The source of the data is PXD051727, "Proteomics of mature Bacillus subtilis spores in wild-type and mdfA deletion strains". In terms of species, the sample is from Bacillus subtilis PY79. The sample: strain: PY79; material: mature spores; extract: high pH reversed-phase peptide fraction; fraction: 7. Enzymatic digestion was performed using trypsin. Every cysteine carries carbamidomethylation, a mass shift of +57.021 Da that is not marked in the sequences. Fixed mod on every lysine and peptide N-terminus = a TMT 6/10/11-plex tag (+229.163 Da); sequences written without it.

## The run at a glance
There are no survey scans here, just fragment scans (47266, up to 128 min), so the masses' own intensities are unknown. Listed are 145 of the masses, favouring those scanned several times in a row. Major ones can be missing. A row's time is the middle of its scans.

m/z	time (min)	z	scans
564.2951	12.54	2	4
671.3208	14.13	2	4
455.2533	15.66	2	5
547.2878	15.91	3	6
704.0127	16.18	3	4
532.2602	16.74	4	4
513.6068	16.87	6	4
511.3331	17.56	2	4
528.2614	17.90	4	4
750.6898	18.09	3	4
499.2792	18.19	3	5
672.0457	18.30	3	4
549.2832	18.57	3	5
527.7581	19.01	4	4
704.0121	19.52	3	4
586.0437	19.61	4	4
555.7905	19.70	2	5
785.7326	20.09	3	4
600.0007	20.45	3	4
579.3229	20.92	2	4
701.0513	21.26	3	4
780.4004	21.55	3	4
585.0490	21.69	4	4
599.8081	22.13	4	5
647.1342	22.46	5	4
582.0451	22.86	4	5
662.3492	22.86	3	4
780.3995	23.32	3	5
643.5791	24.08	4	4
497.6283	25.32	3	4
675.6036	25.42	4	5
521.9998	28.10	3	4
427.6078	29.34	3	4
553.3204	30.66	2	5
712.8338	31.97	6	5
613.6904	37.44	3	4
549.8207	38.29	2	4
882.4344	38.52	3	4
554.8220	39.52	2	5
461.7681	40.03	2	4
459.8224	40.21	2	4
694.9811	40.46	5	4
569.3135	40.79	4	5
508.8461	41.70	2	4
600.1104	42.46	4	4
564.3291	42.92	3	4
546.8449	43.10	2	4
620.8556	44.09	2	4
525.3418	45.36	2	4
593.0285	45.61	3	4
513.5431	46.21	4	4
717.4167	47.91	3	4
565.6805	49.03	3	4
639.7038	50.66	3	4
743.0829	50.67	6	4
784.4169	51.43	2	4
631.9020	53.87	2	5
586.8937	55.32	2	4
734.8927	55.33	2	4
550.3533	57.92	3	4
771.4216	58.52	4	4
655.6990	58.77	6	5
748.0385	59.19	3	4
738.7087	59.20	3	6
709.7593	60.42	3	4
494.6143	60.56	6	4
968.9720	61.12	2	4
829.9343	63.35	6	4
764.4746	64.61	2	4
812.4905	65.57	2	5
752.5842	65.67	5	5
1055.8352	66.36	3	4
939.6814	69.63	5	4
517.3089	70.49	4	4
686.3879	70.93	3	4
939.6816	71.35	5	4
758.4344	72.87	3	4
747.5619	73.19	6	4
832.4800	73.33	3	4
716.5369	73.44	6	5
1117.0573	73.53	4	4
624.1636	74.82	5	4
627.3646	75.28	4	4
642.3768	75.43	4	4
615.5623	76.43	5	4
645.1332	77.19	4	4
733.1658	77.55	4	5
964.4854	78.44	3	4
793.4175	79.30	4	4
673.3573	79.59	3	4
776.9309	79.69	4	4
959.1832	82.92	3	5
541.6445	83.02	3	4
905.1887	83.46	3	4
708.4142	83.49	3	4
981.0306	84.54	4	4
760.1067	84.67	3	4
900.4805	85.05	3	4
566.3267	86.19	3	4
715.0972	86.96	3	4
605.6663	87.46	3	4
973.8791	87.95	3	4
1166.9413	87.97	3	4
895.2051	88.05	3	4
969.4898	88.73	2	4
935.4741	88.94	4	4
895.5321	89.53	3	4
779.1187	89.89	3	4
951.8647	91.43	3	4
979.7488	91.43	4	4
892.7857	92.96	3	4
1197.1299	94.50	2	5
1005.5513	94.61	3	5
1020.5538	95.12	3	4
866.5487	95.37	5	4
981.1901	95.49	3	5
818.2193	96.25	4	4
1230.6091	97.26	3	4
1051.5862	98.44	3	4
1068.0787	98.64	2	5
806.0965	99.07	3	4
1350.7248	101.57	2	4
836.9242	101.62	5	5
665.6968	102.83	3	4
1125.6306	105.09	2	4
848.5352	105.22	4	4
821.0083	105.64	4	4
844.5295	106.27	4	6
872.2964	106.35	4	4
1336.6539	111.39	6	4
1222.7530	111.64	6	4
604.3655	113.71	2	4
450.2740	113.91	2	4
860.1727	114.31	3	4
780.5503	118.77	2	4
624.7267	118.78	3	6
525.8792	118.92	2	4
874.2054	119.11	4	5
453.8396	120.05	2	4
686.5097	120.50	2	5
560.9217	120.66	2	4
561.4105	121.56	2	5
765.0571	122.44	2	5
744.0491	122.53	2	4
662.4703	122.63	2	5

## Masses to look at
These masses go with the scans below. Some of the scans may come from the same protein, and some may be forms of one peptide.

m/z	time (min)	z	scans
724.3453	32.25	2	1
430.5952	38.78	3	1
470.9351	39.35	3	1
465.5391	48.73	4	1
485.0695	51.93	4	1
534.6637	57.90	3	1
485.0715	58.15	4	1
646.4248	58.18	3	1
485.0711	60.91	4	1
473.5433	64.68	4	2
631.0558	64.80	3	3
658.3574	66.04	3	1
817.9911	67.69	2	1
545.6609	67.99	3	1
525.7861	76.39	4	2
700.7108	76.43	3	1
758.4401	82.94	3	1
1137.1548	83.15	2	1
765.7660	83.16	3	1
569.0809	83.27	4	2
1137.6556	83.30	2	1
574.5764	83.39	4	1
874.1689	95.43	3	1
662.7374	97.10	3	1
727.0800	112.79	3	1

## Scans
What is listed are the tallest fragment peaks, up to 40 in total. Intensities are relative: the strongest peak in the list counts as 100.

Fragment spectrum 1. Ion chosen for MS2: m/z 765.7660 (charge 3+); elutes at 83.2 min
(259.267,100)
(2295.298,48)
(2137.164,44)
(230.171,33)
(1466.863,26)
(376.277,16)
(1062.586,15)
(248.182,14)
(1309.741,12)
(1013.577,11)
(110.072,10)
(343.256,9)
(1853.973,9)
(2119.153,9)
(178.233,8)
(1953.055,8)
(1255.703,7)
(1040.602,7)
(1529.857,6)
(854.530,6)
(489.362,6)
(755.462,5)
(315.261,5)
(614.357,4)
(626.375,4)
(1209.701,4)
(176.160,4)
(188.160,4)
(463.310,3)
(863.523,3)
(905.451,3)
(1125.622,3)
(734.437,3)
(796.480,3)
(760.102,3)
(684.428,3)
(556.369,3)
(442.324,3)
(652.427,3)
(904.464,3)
Assignment: LVNAGAVHLEPFGIYSK and a sodium ion in place of a proton (+21.982 Da), position not fixed by the fragments (confidence 0.90)
Protein: Methionine-binding lipoprotein MetQ (metQ, O32167)
Fragment annotation:
- 110.072: immonium H
- 230.171: intact tag
- 315.261: a1
- 343.256: b1
- 376.277: y1
- 442.324: b2
- 463.310: y2
- 556.369: b3
- 626.375: y3
- 684.428: b5
- 755.462: b6
- 760.102: prec-NH3+++
- 796.480: y5
- 854.530: b7
- 1040.602: y7
- 1255.703: b10
- 1853.973: y15
- 1953.055: y16
- 2295.298: prec

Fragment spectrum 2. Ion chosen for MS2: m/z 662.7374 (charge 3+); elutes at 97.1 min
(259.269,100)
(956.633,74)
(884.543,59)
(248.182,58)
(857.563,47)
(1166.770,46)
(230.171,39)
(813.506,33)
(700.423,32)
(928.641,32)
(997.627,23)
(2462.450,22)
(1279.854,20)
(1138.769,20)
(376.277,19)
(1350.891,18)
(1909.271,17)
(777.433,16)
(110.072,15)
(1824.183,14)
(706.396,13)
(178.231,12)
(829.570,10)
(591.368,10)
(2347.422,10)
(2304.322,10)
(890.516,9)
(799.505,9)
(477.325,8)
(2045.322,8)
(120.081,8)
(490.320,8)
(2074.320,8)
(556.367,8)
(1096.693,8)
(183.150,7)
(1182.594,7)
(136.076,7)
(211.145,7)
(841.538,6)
Assignment: LNVSGLALVIAN(deam)TNK (confidence 0.99)
Protein: Galactokinase (galK, P39574)
Fragment annotation:
- 230.171: intact tag
- 376.277: y1
- 490.320: y2
- 556.367: b3
- 591.368: y3
- 700.423: b5
- 706.396: y4
- 777.433: y5
- 813.506: b6
- 884.543: b7
- 890.516: y6
- 997.627: b8
- 1096.693: b9

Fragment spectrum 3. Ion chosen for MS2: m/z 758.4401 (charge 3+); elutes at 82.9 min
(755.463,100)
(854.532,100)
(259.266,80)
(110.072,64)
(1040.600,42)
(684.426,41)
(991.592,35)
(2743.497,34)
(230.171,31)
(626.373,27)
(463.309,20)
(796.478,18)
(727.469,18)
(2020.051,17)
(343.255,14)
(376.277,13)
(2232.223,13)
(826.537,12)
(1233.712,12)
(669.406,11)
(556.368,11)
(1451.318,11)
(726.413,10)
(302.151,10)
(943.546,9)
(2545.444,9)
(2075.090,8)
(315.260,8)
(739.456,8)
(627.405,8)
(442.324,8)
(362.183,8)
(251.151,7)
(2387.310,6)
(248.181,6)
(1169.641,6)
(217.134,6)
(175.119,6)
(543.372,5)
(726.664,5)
Relative to scan 1, this peptide measures about 21.98 Da lighter. The peaks in common include scan 1's b5, b6, b7, y1, y2, y3, y5 and y7. Moved by the same mass: scan 1's b10 to 1233.712.
Assignment: LVNAGAVHLEPFGIYSK (confidence 0.99)
Protein: Methionine-binding lipoprotein MetQ (metQ, O32167)
Fragment annotation:
- 110.072: immonium H
- 230.171: intact tag
- 251.151: int. HL
- 302.151: int. PFG
- 315.260: a1
- 343.255: b1
- 376.277: y1
- 442.324: b2
- 463.309: y2
- 556.368: b3
- 626.373: y3
- 627.405: b4
- 684.426: b5
- 727.469: a6
- 739.456: y4
- 755.463: b6
- 796.478: y5
- 826.537: a7
- 854.532: b7
- 943.546: y6
- 991.592: b8
- 1040.600: y7
- 1169.641: y8
- 1233.712: b10

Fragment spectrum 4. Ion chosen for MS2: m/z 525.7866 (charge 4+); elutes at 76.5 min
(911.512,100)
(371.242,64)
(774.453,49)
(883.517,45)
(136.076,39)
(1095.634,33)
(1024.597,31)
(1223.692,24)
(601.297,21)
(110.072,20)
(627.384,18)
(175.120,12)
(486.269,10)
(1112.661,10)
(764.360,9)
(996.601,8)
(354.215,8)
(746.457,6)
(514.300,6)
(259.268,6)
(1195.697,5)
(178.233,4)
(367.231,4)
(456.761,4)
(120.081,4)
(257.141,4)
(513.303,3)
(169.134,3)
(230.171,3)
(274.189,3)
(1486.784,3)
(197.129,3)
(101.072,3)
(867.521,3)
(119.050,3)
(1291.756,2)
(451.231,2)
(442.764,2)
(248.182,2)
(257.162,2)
Assignment: HFLFHIAQLYDDPVR (confidence 0.99)
Protein: Putative acyl-CoA dehydrogenase YdbM (ydbM, P96608)
Fragment annotation:
- 101.072: immonium Q
- 110.072: immonium H
- 120.081: immonium F
- 136.076: immonium Y
- 169.134: int. PV-CO
- 175.120: y1
- 197.129: int. PV
- 230.171: intact tag
- 257.162: y2-NH3
- 274.189: y2
- 354.215: y3-NH3
- 367.231: b1
- 371.242: y3
- 486.269: y4
- 514.300: b2
- 601.297: y5
- 627.384: b3
- 746.457: a4
- 764.360: y6
- 774.453: b4
- 883.517: a5
- 911.512: b5
- 996.601: a6
- 1024.597: b6
- 1095.634: b7
- 1195.697: a8
- 1223.692: b8

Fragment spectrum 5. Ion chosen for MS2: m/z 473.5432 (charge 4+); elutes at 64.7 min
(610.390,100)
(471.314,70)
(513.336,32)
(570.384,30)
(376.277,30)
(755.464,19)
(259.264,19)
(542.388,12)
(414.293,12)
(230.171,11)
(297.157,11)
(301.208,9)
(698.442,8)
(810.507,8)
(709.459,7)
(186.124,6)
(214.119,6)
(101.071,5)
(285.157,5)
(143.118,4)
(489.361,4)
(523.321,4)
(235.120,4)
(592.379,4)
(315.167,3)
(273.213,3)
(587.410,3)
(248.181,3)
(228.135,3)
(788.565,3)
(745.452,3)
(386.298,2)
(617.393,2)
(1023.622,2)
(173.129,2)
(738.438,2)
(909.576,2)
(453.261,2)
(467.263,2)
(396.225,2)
Assignment: ALGVQGINVTVPHK (confidence 0.99)
Protein: Shikimate dehydrogenase (NADP(+)) (aroE, P54374)
Fragment annotation:
- 101.071: immonium Q
- 186.124: int. NV-CO
- 214.119: int. NV
- 228.135: int. VQ
- 230.171: intact tag
- 235.120: int. PH
- 273.213: a1
- 285.157: int. GVQ
- 297.157: int. NVT-H2O
- 301.208: b1
- 315.167: int. NVT
- 376.277: y1
- 386.298: a2
- 414.293: b2
- 471.314: b3
- 513.336: y2
- 542.388: a4
- 570.384: b4
- 592.379: y3-H2O
- 610.390: y3
- 698.442: b5
- 709.459: y4
- 738.438: b6-NH3
- 755.464: b6
- 810.507: y5
- 909.576: y6
- 1023.622: y7

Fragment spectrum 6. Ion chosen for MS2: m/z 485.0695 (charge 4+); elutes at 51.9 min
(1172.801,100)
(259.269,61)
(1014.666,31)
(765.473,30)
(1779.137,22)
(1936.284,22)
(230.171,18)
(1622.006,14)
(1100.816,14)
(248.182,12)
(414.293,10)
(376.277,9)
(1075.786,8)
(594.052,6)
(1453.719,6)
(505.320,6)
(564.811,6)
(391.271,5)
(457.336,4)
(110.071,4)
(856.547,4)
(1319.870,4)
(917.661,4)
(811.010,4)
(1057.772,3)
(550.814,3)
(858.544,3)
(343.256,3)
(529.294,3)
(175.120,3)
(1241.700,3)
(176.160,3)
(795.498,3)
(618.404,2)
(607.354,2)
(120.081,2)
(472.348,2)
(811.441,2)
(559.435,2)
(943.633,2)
Assignment: KIKDFIEK (confidence 0.99)
Protein: Methionine-binding lipoprotein MetQ (metQ, O32167)
Fragment annotation:
- 120.081: immonium F
- 230.171: intact tag
- 376.277: y1
- 505.320: y2
- 559.435: a1
- 618.404: y3
- 765.473: y4
- 1057.772: b3
- 1172.801: b4
- 1319.870: b5

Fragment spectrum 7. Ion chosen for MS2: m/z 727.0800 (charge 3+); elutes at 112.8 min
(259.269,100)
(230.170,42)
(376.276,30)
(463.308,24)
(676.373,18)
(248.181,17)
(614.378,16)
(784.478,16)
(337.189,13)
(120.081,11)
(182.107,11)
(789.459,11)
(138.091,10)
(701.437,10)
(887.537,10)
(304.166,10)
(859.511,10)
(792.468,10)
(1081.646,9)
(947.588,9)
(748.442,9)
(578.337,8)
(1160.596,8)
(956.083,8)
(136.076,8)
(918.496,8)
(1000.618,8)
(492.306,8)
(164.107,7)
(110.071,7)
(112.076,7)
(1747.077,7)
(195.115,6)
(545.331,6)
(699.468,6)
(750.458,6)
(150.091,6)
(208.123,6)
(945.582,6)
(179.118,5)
Assignment: MLAMLENAGLITLDSK with an M+1 precursor (confidence 0.99)
Protein: Methionine-binding lipoprotein MetQ (metQ, O32167)
Fragment annotation:
- 230.170: intact tag
- 376.276: y1
- 463.308: y2
- 545.331: b3
- 578.337: y3
- 676.373: b4
- 789.459: b5
- 792.468: y5
- 887.537: y6-H2O
- 918.496: b6
- 1000.618: y7-H2O
- 1160.596: b9

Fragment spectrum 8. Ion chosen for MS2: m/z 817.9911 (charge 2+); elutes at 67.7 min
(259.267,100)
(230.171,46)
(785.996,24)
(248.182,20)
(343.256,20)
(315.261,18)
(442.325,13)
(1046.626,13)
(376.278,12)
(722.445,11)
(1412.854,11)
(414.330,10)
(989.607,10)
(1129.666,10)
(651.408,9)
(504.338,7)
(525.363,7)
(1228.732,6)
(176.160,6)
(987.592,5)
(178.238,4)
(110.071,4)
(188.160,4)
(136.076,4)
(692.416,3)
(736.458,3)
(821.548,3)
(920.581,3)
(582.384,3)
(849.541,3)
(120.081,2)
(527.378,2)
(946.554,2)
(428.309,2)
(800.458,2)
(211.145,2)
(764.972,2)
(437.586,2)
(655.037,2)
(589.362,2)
Assignment: IVM(ox)GPGIAFQK (confidence 0.99)
Protein: SacPA operon antiterminator (sacT, P26212)
Fragment annotation:
- 120.081: immonium F
- 230.171: intact tag
- 315.261: a1
- 343.256: b1
- 376.278: y1
- 414.330: a2
- 442.325: b2
- 504.338: y2
- 525.363: b3-CH4SO
- 582.384: b4-CH4SO
- 589.362: b3
- 651.408: y3
- 722.445: y4
- 736.458: b6-CH4SO
- 785.996: prec-CH4SO++
- 800.458: b6
- 849.541: b7-CH4SO
- 920.581: b8-CH4SO
- 989.607: y7
- 1046.626: y8
- 1129.666: y9-CH4SO
- 1228.732: y10-CH4SO

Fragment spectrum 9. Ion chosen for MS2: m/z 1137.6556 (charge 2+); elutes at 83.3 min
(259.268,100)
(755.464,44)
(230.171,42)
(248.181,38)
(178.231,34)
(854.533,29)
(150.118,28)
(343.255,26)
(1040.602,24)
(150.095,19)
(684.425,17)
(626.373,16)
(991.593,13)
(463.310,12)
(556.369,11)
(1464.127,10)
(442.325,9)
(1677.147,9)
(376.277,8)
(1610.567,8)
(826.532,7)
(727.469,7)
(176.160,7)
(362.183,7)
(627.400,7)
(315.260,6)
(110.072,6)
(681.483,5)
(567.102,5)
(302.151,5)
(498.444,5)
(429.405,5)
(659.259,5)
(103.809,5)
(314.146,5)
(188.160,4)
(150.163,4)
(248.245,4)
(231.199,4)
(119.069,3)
Assignment: LVNAGAVHLEPFGIYSK with an M+1 precursor (confidence 0.99)
Protein: Methionine-binding lipoprotein MetQ (metQ, O32167)
Fragment annotation:
- 110.072: immonium H
- 230.171: intact tag
- 302.151: int. PFG
- 314.146: int. NAGA
- 315.260: a1
- 343.255: b1
- 376.277: y1
- 442.325: b2
- 463.310: y2
- 556.369: b3
- 626.373: y3
- 627.400: b4
- 684.425: b5
- 727.469: a6
- 755.464: b6
- 826.532: a7
- 854.533: b7
- 991.593: b8
- 1040.602: y7

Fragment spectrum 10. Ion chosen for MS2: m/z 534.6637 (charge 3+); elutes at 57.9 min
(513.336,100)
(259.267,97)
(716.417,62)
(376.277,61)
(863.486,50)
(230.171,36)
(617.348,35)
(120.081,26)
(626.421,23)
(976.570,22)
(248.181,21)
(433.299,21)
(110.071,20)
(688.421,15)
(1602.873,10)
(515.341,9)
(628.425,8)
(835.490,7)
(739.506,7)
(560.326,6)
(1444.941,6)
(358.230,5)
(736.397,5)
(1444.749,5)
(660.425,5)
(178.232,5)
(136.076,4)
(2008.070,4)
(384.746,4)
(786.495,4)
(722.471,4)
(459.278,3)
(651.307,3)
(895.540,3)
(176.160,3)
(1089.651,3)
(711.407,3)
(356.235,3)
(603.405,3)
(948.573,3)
Assignment: QTTGVFLIHK (confidence 0.99)
Protein: Putative acyl-CoA dehydrogenase YdbM (ydbM, P96608)
Fragment annotation:
- 110.071: immonium H
- 120.081: immonium F
- 230.171: intact tag
- 358.230: b1
- 376.277: y1
- 459.278: b2
- 513.336: y2
- 560.326: b3
- 617.348: b4
- 626.421: y3
- 688.421: a5
- 716.417: b5
- 739.506: y4
- 835.490: a6
- 863.486: b6
- 948.573: a7
- 976.570: b7
- 1089.651: b8
Apparently also in the isolation window: TALITGASGGIGK, charge 3, m/z 535.33; its peaks: y2 433.299, b3 515.341, y4 603.405, b4 628.425, y5 660.425, b6 786.495

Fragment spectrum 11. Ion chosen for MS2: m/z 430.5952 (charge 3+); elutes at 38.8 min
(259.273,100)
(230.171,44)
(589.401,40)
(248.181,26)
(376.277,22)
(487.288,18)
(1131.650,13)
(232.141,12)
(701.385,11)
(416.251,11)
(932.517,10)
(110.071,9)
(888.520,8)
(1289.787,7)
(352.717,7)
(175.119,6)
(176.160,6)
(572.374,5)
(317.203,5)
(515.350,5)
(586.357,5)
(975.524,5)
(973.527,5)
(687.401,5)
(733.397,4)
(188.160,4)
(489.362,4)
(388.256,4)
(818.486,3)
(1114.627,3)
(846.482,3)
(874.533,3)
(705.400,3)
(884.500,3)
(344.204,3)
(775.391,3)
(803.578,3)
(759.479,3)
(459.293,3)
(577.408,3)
Assignment: WAVN(deam)GRK (confidence 0.99)
Protein: Putative acyl-CoA dehydrogenase YdbM (ydbM, P96608)
Fragment annotation:
- 230.171: intact tag
- 344.204: y4-NH3++
- 352.717: y4++
- 376.277: y1
- 388.256: a1
- 416.251: b1
- 459.293: a2
- 487.288: b2
- 515.350: y2-NH3
- 572.374: y3-NH3
- 586.357: b3
- 589.401: y3
- 687.401: y4-NH3
- 701.385: b4
- 874.533: y6

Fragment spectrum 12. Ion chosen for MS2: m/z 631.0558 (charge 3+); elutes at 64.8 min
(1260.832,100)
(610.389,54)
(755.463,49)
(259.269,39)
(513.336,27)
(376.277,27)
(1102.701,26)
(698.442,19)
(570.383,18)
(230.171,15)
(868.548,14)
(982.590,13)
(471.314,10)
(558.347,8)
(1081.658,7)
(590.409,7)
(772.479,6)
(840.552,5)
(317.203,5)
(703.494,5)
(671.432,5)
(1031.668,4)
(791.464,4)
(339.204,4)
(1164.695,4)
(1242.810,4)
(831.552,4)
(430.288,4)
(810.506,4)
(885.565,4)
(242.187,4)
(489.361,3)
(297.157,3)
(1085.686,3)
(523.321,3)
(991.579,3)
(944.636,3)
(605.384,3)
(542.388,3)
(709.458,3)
Same neutral mass as scan 5, at another charge and at about the same time. The peaks in common include that scan's b4, b5, b6, y1, y2, y3, y4 and y5.
Assignment: ALGVQGINVTVPHK (confidence 0.99)
Protein: Shikimate dehydrogenase (NADP(+)) (aroE, P54374)
Fragment annotation:
- 230.171: intact tag
- 376.277: y1
- 471.314: b3
- 513.336: y2
- 542.388: a4
- 570.383: b4
- 610.389: y3
- 698.442: b5
- 709.458: y4
- 755.463: b6
- 810.506: y5
- 840.552: a7
- 868.548: b7
- 982.590: b8
- 1081.658: b9
- 1164.695: b10-H2O

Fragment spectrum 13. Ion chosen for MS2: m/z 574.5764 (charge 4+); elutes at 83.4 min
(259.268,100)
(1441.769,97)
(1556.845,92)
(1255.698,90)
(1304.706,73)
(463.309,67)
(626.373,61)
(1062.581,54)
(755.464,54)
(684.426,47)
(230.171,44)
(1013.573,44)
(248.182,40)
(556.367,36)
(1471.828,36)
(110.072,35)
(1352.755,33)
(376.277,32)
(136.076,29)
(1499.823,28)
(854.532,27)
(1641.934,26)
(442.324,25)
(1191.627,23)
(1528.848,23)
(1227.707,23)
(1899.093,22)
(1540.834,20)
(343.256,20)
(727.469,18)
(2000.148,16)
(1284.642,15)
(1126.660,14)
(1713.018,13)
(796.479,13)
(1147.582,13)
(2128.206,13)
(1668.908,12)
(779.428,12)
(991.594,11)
Same neutral mass as scan 1, at another charge and at about the same time. The peaks in common include that scan's b5, b6, b7, b10, y1, y2, y3 and y5.
Assignment: LVNAGAVHLEPFGIYSK, carrying a sodium ion in place of a proton (+21.982 Da) at an undetermined site (confidence 0.90)
Protein: Methionine-binding lipoprotein MetQ (metQ, O32167)
Fragment annotation:
- 110.072: immonium H
- 136.076: immonium Y
- 230.171: intact tag
- 343.256: b1
- 376.277: y1
- 442.324: b2
- 463.309: y2
- 556.367: b3
- 626.373: y3
- 684.426: b5
- 727.469: a6
- 755.464: b6
- 796.479: y5
- 854.532: b7
- 991.594: b8
- 1191.627: y8
- 1227.707: a10
- 1255.698: b10
- 1304.706: y9
- 1352.755: b11
- 1441.769: y10
- 1471.828: a12
- 1499.823: b12
- 1528.848: a13
- 1540.834: y11
- 1556.845: b13
- 1668.908: y13

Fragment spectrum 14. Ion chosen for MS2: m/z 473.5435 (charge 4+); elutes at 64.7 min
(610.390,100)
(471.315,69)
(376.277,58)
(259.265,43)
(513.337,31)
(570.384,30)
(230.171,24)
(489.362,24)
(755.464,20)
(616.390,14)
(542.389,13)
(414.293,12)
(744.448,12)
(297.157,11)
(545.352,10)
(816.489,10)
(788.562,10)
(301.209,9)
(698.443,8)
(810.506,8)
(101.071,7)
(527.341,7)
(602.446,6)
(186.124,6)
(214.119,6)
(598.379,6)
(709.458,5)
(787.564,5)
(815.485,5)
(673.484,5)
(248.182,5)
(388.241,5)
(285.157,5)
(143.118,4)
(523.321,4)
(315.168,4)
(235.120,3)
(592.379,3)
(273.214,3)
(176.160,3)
The same neutral mass as scan 12, at another charge and at about the same time. The peaks in common include scan 12's b4, b5, b6, y1, y2, y3, y4 and y5.
Assignment: ALGVQGINVTVPHK (confidence 0.99)
Protein: Shikimate dehydrogenase (NADP(+)) (aroE, P54374)
Fragment annotation:
- 101.071: immonium Q
- 186.124: int. NV-CO
- 214.119: int. NV
- 230.171: intact tag
- 235.120: int. PH
- 273.214: a1
- 285.157: int. GVQ
- 297.157: int. NVT-H2O
- 301.209: b1
- 315.168: int. NVT
- 376.277: y1
- 414.293: b2
- 471.315: b3
- 513.337: y2
- 542.389: a4
- 570.384: b4
- 592.379: y3-H2O
- 610.390: y3
- 698.443: b5
- 709.458: y4
- 755.464: b6
- 810.506: y5
Apparently also in the isolation window: LTTAQALIK, charge 3, m/z 472.98; its peaks: y2 489.362, b3 545.352, y3 602.446, b4 616.390, y4 673.484, b5 744.448, b6 815.485

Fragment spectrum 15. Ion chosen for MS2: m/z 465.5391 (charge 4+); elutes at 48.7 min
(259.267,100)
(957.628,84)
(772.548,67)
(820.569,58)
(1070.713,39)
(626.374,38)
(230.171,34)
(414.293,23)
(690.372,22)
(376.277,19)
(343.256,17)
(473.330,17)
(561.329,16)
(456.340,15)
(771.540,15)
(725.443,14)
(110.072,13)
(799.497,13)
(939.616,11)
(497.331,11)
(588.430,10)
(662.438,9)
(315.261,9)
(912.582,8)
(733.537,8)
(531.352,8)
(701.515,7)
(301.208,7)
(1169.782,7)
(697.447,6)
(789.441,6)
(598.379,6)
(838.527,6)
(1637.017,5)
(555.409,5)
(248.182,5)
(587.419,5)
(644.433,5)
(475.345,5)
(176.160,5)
Assignment: ALM(ox)EVLHSKK (confidence 0.99)
Protein: Methionine-binding lipoprotein MetQ (metQ, O32167)
Fragment annotation:
- 110.072: immonium H
- 230.171: intact tag
- 301.208: b1
- 376.277: y1
- 414.293: b2
- 497.331: b3-CH4SO
- 561.329: b3
- 626.374: b4-CH4SO
- 690.372: b4
- 725.443: b5-CH4SO
- 733.537: y2
- 789.441: b5
- 820.569: y3
- 838.527: b6-CH4SO
- 939.616: y4-H2O
- 957.628: y4
- 1070.713: y5
- 1169.782: y6

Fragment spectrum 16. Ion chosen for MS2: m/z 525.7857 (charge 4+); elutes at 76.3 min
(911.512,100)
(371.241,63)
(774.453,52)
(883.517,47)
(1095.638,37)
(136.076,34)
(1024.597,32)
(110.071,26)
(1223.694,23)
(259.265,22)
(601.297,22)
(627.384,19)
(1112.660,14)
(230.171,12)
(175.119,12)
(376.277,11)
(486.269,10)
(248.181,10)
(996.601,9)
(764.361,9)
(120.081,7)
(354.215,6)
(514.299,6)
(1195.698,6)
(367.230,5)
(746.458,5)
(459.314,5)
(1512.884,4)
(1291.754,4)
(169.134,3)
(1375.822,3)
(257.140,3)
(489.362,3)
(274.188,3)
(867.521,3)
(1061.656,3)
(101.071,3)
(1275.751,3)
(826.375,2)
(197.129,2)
The same precursor as scan 4 and at about the same time. Recurring here: that scan's b7, b8, y1, y2, y3, y4, y5 and y6.
Assignment: HFLFHIAQLYDDPVR (confidence 0.99)
Protein: Putative acyl-CoA dehydrogenase YdbM (ydbM, P96608)
Fragment annotation:
- 101.071: immonium Q
- 110.071: immonium H
- 120.081: immonium F
- 136.076: immonium Y
- 169.134: int. PV-CO
- 175.119: y1
- 197.129: int. PV
- 230.171: intact tag
- 274.188: y2
- 354.215: y3-NH3
- 367.230: b1
- 371.241: y3
- 486.269: y4
- 514.299: b2
- 601.297: y5
- 627.384: b3
- 746.458: a4
- 764.361: y6
- 774.453: b4
- 883.517: a5
- 911.512: b5
- 996.601: a6
- 1024.597: b6
- 1095.638: b7
- 1195.698: a8
- 1223.694: b8

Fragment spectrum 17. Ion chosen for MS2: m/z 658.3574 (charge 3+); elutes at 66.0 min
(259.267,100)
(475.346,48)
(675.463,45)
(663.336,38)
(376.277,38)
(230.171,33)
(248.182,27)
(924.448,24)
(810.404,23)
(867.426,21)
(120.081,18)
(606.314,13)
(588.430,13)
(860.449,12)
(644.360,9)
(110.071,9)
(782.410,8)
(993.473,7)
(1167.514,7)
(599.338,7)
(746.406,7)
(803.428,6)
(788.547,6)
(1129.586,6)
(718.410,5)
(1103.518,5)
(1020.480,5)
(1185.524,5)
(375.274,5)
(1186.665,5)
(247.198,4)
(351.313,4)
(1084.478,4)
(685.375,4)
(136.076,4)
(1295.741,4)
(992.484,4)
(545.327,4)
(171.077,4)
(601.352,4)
Assignment: M(ox)TGAGFGGCTISIVK (confidence 0.99)
Protein: Galactokinase (galK, P39574)
Fragment annotation:
- 120.081: immonium F
- 230.171: intact tag
- 376.277: y1
- 475.346: y2
- 588.430: y3
- 599.338: b5-CH4SO
- 606.314: b4
- 663.336: b5
- 675.463: y4
- 746.406: b6-CH4SO
- 782.410: a6
- 788.547: y5
- 803.428: b7-CH4SO
- 810.404: b6
- 860.449: b8-CH4SO
- 867.426: b7
- 924.448: b8
- 1020.480: b9-CH4SO
- 1084.478: b9
- 1167.514: b10-H2O
- 1185.524: b10

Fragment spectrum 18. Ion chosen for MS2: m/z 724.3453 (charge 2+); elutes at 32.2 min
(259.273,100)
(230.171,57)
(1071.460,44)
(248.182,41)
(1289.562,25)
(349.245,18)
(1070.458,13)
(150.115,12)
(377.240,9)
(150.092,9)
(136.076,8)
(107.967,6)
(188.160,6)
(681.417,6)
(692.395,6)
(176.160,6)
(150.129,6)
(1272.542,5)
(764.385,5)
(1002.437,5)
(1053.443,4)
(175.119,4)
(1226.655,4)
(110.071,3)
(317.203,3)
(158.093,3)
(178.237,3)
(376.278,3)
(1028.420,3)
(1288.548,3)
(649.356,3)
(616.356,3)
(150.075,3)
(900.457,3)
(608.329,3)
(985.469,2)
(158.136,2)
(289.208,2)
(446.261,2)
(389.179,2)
Assignment: unknown

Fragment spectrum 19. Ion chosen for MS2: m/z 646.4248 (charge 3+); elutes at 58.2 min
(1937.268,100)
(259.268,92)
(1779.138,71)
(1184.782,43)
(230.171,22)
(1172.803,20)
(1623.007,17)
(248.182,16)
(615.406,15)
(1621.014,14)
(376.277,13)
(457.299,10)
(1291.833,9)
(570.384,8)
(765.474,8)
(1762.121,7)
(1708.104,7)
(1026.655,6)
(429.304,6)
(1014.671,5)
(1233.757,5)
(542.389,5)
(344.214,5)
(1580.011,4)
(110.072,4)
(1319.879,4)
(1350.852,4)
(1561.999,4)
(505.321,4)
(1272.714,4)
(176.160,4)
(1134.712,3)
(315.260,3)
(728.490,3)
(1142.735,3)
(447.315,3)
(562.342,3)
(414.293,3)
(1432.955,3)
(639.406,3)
The same neutral mass as scan 6, in a different charge state, but 6 min later. Shared peaks include that scan's b4, b5, y1, y2 and y4.
Assignment: KIKDFIEK (confidence 0.90)
Protein: Methionine-binding lipoprotein MetQ (metQ, O32167)
Fragment annotation:
- 230.171: intact tag
- 376.277: y1
- 505.321: y2
- 765.474: y4
- 1172.803: b4
- 1319.879: b5
- 1350.852: y7
- 1432.955: b6
- 1561.999: b7
- 1937.268: prec

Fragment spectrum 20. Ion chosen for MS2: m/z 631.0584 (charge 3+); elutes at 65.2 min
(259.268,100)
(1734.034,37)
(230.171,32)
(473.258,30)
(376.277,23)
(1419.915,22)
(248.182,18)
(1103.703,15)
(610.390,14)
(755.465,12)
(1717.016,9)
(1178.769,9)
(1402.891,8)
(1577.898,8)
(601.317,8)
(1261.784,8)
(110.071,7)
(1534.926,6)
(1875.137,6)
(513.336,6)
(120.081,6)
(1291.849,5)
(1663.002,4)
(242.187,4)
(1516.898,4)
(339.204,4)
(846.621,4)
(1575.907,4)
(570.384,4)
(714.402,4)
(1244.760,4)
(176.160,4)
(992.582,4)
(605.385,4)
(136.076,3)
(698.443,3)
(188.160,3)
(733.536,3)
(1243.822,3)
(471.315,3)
The same precursor as scan 12 and at about the same time. The peaks in common include scan 12's b3, b4, b5, b6, y1, y2 and y3.
Assignment: ALGVQGINVTVPHK (confidence 0.99)
Protein: Shikimate dehydrogenase (NADP(+)) (aroE, P54374)
Fragment annotation:
- 110.071: immonium H
- 230.171: intact tag
- 376.277: y1
- 471.315: b3
- 513.336: y2
- 570.384: b4
- 610.390: y3
- 698.443: b5
- 755.465: b6

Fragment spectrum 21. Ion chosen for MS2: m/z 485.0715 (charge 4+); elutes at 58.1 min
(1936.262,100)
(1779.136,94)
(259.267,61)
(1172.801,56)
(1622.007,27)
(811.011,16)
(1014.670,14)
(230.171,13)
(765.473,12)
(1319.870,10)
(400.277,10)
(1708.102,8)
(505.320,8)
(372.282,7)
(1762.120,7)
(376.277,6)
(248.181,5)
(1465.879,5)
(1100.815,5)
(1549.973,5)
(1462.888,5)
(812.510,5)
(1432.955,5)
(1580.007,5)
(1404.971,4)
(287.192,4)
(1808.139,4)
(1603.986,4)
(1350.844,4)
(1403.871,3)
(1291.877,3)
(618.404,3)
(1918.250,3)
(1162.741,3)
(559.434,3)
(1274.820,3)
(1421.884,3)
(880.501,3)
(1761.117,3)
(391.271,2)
The same neutral mass as scan 19, in a different charge state and at about the same time. Shared peaks include that scan's b4, b5, b6, y1, y2, y4 and y7.
Assignment: KIKDFIEK (confidence 0.99)
Protein: Methionine-binding lipoprotein MetQ (metQ, O32167)
Fragment annotation:
- 230.171: intact tag
- 376.277: y1
- 505.320: y2
- 559.434: a1
- 618.404: y3
- 765.473: y4
- 880.501: y5
- 1172.801: b4
- 1291.877: a5
- 1319.870: b5
- 1350.844: y7
- 1432.955: b6

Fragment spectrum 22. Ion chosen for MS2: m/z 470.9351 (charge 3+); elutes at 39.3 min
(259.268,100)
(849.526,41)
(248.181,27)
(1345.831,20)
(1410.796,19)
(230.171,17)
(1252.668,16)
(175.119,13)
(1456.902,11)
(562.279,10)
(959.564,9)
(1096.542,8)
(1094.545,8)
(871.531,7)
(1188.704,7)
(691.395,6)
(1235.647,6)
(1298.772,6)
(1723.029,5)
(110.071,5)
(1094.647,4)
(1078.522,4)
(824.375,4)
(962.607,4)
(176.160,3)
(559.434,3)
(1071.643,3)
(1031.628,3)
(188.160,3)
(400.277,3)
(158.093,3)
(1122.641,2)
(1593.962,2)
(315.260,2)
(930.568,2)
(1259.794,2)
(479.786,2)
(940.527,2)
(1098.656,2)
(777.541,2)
Assignment: KFDICNR (confidence 0.99)
Protein: Shikimate dehydrogenase (NADP(+)) (aroE, P54374)
Fragment annotation:
- 158.093: y1-NH3
- 175.119: y1
- 230.171: intact tag
- 559.434: a1
- 562.279: y4
- 824.375: y6
- 849.526: b3
- 962.607: b4
- 1094.647: a5
- 1122.641: b5
- 1410.796: prec

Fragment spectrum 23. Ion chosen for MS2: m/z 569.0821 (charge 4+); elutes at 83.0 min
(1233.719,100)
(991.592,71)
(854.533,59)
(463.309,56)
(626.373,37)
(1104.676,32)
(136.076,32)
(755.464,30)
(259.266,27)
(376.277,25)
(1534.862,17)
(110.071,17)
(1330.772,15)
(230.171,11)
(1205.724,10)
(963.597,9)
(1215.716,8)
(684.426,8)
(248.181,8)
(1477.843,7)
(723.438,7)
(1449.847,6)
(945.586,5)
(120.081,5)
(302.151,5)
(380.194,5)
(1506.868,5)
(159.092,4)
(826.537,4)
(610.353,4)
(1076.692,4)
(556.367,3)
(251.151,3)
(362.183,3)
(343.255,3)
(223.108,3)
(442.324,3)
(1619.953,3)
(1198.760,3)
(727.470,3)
Same neutral mass as scan 3, in a different charge state and at about the same time. Recurring here: that scan's b5, b6, b7, b8, b10, y1, y2 and y3.
Assignment: LVNAGAVHLEPFGIYSK (confidence 0.99)
Protein: Methionine-binding lipoprotein MetQ (metQ, O32167)
Fragment annotation:
- 110.071: immonium H
- 120.081: immonium F
- 136.076: immonium Y
- 230.171: intact tag
- 251.151: int. HL
- 302.151: int. PFG
- 343.255: b1
- 362.183: int. HLE-H2O
- 376.277: y1
- 380.194: int. HLE
- 442.324: b2
- 463.309: y2
- 556.367: b3
- 626.373: y3
- 684.426: b5
- 727.470: a6
- 755.464: b6
- 826.537: a7
- 854.533: b7
- 963.597: a8
- 991.592: b8
- 1104.676: b9
- 1205.724: a10
- 1215.716: b10-H2O
- 1233.719: b10
- 1330.772: b11
- 1449.847: a12
- 1477.843: b12
- 1506.868: a13
- 1534.862: b13

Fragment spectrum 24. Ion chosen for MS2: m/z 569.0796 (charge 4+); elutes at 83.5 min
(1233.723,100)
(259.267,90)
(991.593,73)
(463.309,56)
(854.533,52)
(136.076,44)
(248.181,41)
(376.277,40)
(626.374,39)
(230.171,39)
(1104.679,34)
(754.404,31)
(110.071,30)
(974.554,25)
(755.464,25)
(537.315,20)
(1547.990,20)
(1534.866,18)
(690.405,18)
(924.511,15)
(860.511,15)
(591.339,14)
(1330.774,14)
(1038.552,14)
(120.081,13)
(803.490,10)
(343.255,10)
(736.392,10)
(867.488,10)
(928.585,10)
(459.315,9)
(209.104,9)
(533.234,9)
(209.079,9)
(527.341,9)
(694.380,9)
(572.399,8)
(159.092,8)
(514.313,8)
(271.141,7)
Same neutral mass as scan 3, at another charge. Shared peaks include scan 3's b1, b6, b7, b8, b10, y1, y2 and y3.
Assignment: LVNAGAVHLEPFGIYSK (confidence 0.99)
Protein: Methionine-binding lipoprotein MetQ (metQ, O32167)
Fragment annotation:
- 110.071: immonium H
- 120.081: immonium F
- 136.076: immonium Y
- 230.171: intact tag
- 343.255: b1
- 376.277: y1
- 463.309: y2
- 626.374: y3
- 755.464: b6
- 854.533: b7
- 991.593: b8
- 1104.679: b9
- 1233.723: b10
- 1330.774: b11
- 1534.866: b13

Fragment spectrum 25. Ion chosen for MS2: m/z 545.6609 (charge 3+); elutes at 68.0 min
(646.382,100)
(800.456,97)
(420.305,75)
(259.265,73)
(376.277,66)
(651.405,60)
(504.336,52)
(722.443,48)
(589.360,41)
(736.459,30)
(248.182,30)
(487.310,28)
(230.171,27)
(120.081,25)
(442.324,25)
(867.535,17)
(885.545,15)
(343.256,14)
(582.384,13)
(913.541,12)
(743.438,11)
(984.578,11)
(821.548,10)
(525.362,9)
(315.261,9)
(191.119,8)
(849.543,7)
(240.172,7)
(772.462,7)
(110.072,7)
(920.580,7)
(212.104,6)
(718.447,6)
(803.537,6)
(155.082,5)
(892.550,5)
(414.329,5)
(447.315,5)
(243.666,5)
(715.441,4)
The same neutral mass as scan 8, in a different charge state and at about the same time. The peaks in common include scan 8's b1, b2, b3, b6, y1, y2, y3 and y4.
Assignment: IVM(ox)GPGIAFQK (confidence 0.99)
Protein: SacPA operon antiterminator (sacT, P26212)
Fragment annotation:
- 120.081: immonium F
- 155.082: int. GP
- 212.104: int. GPG
- 230.171: intact tag
- 315.261: a1
- 343.256: b1
- 376.277: y1
- 414.329: a2
- 442.324: b2
- 487.310: y2-NH3
- 504.336: y2
- 525.362: b3-CH4SO
- 582.384: b4-CH4SO
- 589.360: b3
- 646.382: b4
- 651.405: y3
- 715.441: a5
- 722.443: y4
- 736.459: b6-CH4SO
- 743.438: b5
- 772.462: a6
- 800.456: b6
- 849.543: b7-CH4SO
- 885.545: a7
- 892.550: y6
- 913.541: b7
- 920.580: b8-CH4SO
- 984.578: b8

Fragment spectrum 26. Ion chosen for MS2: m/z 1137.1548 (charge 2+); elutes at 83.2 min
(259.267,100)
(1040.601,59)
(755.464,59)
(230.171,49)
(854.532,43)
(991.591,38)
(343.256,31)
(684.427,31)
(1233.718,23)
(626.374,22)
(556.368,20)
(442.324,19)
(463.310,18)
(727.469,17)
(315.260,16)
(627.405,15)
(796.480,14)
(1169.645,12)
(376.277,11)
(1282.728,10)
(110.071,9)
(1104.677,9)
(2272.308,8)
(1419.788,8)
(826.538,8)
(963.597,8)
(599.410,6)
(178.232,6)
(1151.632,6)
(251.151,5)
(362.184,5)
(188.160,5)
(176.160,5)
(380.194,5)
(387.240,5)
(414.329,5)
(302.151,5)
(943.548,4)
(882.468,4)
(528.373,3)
Same neutral mass as scan 3, in a different charge state and at about the same time. Recurring here: scan 3's b10, y1, y2, y3, y5, y6, y7 and y8.
Assignment: LVNAGAVHLEPFGIYSK (confidence 0.99)
Protein: Methionine-binding lipoprotein MetQ (metQ, O32167)
Fragment annotation:
- 110.071: immonium H
- 230.171: intact tag
- 251.151: int. HL
- 302.151: int. PFG
- 315.260: a1
- 343.256: b1
- 362.184: int. HLE-H2O
- 376.277: y1
- 380.194: int. HLE
- 414.329: a2
- 442.324: b2
- 463.310: y2
- 528.373: a3
- 556.368: b3
- 599.410: a4
- 626.374: y3
- 627.405: b4
- 684.427: b5
- 727.469: a6
- 755.464: b6
- 796.480: y5
- 826.538: a7
- 854.532: b7
- 943.548: y6
- 963.597: a8
- 991.591: b8
- 1040.601: y7
- 1104.677: b9
- 1151.632: y8-H2O
- 1169.645: y8
- 1233.718: b10
- 1282.728: y9
- 1419.788: y10

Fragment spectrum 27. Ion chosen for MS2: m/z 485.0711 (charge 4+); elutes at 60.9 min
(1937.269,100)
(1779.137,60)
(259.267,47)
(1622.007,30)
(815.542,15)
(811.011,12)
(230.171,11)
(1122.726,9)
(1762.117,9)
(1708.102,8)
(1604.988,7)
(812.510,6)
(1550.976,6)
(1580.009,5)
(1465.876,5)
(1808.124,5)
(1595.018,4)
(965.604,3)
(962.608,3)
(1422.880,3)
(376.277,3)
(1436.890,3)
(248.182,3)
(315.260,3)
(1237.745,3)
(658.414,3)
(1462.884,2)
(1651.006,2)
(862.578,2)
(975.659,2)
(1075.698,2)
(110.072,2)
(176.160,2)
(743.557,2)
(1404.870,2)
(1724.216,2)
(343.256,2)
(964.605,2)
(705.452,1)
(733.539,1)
Assignment: IKDFIEKK (confidence 0.90)
Protein: Methionine-binding lipoprotein MetQ (metQ, O32167)
Fragment annotation:
- 230.171: intact tag
- 315.260: a1
- 343.256: b1
- 376.277: y1
- 733.539: y2
- 815.542: b3
- 862.578: y3
- 962.608: b4
- 975.659: y4
- 1075.698: b5
- 1122.726: y5
- 1237.745: y6
- 1595.018: y7
- 1937.269: prec

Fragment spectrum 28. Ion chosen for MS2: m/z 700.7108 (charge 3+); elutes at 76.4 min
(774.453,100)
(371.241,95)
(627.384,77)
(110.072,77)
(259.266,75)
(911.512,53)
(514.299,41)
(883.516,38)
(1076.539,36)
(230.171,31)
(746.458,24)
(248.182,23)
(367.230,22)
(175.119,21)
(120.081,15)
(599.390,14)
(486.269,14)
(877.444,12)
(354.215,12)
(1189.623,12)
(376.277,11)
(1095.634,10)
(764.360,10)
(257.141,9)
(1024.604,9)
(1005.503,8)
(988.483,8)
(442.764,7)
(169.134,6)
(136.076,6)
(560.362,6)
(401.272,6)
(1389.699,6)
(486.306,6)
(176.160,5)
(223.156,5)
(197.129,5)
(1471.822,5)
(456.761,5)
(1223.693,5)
Same neutral mass as scan 16, at another charge and at about the same time. Shared peaks include scan 16's b5, b6, b7, b8, y1, y3, y4 and y6.
Assignment: HFLFHIAQLYDDPVR (confidence 0.99)
Protein: Putative acyl-CoA dehydrogenase YdbM (ydbM, P96608)
Fragment annotation:
- 110.072: immonium H
- 120.081: immonium F
- 136.076: immonium Y
- 169.134: int. PV-CO
- 175.119: y1
- 197.129: int. PV
- 230.171: intact tag
- 354.215: y3-NH3
- 367.230: b1
- 371.241: y3
- 486.269: y4
- 486.306: a2
- 514.299: b2
- 599.390: a3
- 627.384: b3
- 746.458: a4
- 764.360: y6
- 774.453: b4
- 877.444: y7
- 883.516: a5
- 911.512: b5
- 988.483: y8-NH3
- 1005.503: y8
- 1024.604: b6
- 1076.539: y9
- 1095.634: b7
- 1189.623: y10
- 1223.693: b8

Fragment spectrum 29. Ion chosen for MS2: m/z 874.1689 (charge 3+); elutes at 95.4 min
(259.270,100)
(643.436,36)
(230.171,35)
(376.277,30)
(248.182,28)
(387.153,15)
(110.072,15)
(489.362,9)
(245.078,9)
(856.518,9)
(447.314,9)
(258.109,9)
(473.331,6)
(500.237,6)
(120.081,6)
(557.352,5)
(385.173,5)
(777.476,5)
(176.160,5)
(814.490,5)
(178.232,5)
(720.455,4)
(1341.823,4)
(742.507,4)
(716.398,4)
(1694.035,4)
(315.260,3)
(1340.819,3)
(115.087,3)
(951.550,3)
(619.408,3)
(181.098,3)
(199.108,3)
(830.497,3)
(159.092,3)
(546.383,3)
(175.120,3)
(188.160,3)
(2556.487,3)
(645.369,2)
Assignment: VLDKPISELSFLM(ox)IGAGGAAR with an M+1 precursor (confidence 0.60); or VIPM(ox)IPHRLSNGICSLNPK (confidence 0.05)
Protein: Shikimate dehydrogenase (NADP(+)) (aroE, P54374), if the peptide is right
Fragment annotation, taking the likeliest candidate:
- 120.081: immonium F
- 175.120: y1
- 230.171: intact tag
- 557.352: b3
- 1340.819: b8
- 1341.823: b8 iso1

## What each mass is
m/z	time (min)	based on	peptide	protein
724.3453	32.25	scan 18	not assigned	-
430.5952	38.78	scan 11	WAVN(deam)GRK	ydbM
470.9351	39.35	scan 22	KFDICNR	aroE
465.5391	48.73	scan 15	ALM(ox)EVLHSKK	metQ
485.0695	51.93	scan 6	KIKDFIEK	metQ
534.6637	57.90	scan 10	QTTGVFLIHK	ydbM
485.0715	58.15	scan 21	KIKDFIEK	metQ
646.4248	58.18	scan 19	KIKDFIEK	metQ
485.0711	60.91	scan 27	IKDFIEKK	metQ
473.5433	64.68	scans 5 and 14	ALGVQGINVTVPHK	aroE
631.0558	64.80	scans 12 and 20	ALGVQGINVTVPHK	aroE
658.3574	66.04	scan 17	M(ox)TGAGFGGCTISIVK	galK
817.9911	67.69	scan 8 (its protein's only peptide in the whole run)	IVM(ox)GPGIAFQK	sacT (rests on one peptide)
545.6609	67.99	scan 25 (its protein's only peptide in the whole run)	IVM(ox)GPGIAFQK	sacT (rests on one peptide)
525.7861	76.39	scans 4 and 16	HFLFHIAQLYDDPVR	ydbM
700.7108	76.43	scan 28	HFLFHIAQLYDDPVR	ydbM
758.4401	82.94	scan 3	LVNAGAVHLEPFGIYSK	metQ
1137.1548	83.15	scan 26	LVNAGAVHLEPFGIYSK	metQ
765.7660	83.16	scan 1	LVNAGAVHLEPFGIYSK and a sodium ion in place of a proton (+21.982 Da), position not fixed by the fragments	metQ
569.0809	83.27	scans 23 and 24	LVNAGAVHLEPFGIYSK	metQ
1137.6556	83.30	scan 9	LVNAGAVHLEPFGIYSK with an M+1 precursor	metQ
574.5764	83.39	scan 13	LVNAGAVHLEPFGIYSK + a sodium ion in place of a proton (+21.982 Da) (site open)	metQ
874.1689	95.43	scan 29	VLDKPISELSFLM(ox)IGAGGAAR with an M+1 precursor (uncertain)	aroE, if the peptide is right
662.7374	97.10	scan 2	LNVSGLALVIAN(deam)TNK	galK
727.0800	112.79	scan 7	MLAMLENAGLITLDSK with an M+1 precursor	metQ

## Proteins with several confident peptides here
- Scans 1, 3, 6, 7, 9, 13, 15, 19, 21, 23, 24, 26 and 27: 5 peptides of Methionine-binding lipoprotein MetQ (metQ, O32167). These scans cover residues 103-119, 145-160 and 247-264 of its 274 residues.
- Scans 2 and 17: 2 peptides of Galactokinase (galK, P39574). These scans cover residues 201-215 and 336-350 of its 390 residues.
- Scans 4, 10, 11, 16 and 28: 3 peptides of Putative acyl-CoA dehydrogenase YdbM (ydbM, P96608). These scans cover residues 150-156, 178-187 and 295-309 of its 381 residues.
- Scans 5, 12, 14, 20 and 22: 2 peptides of Shikimate dehydrogenase (NADP(+)) (aroE, P54374). These scans cover residues 53-66 and 146-152 of its 280 residues. Scan 29 may belong here too.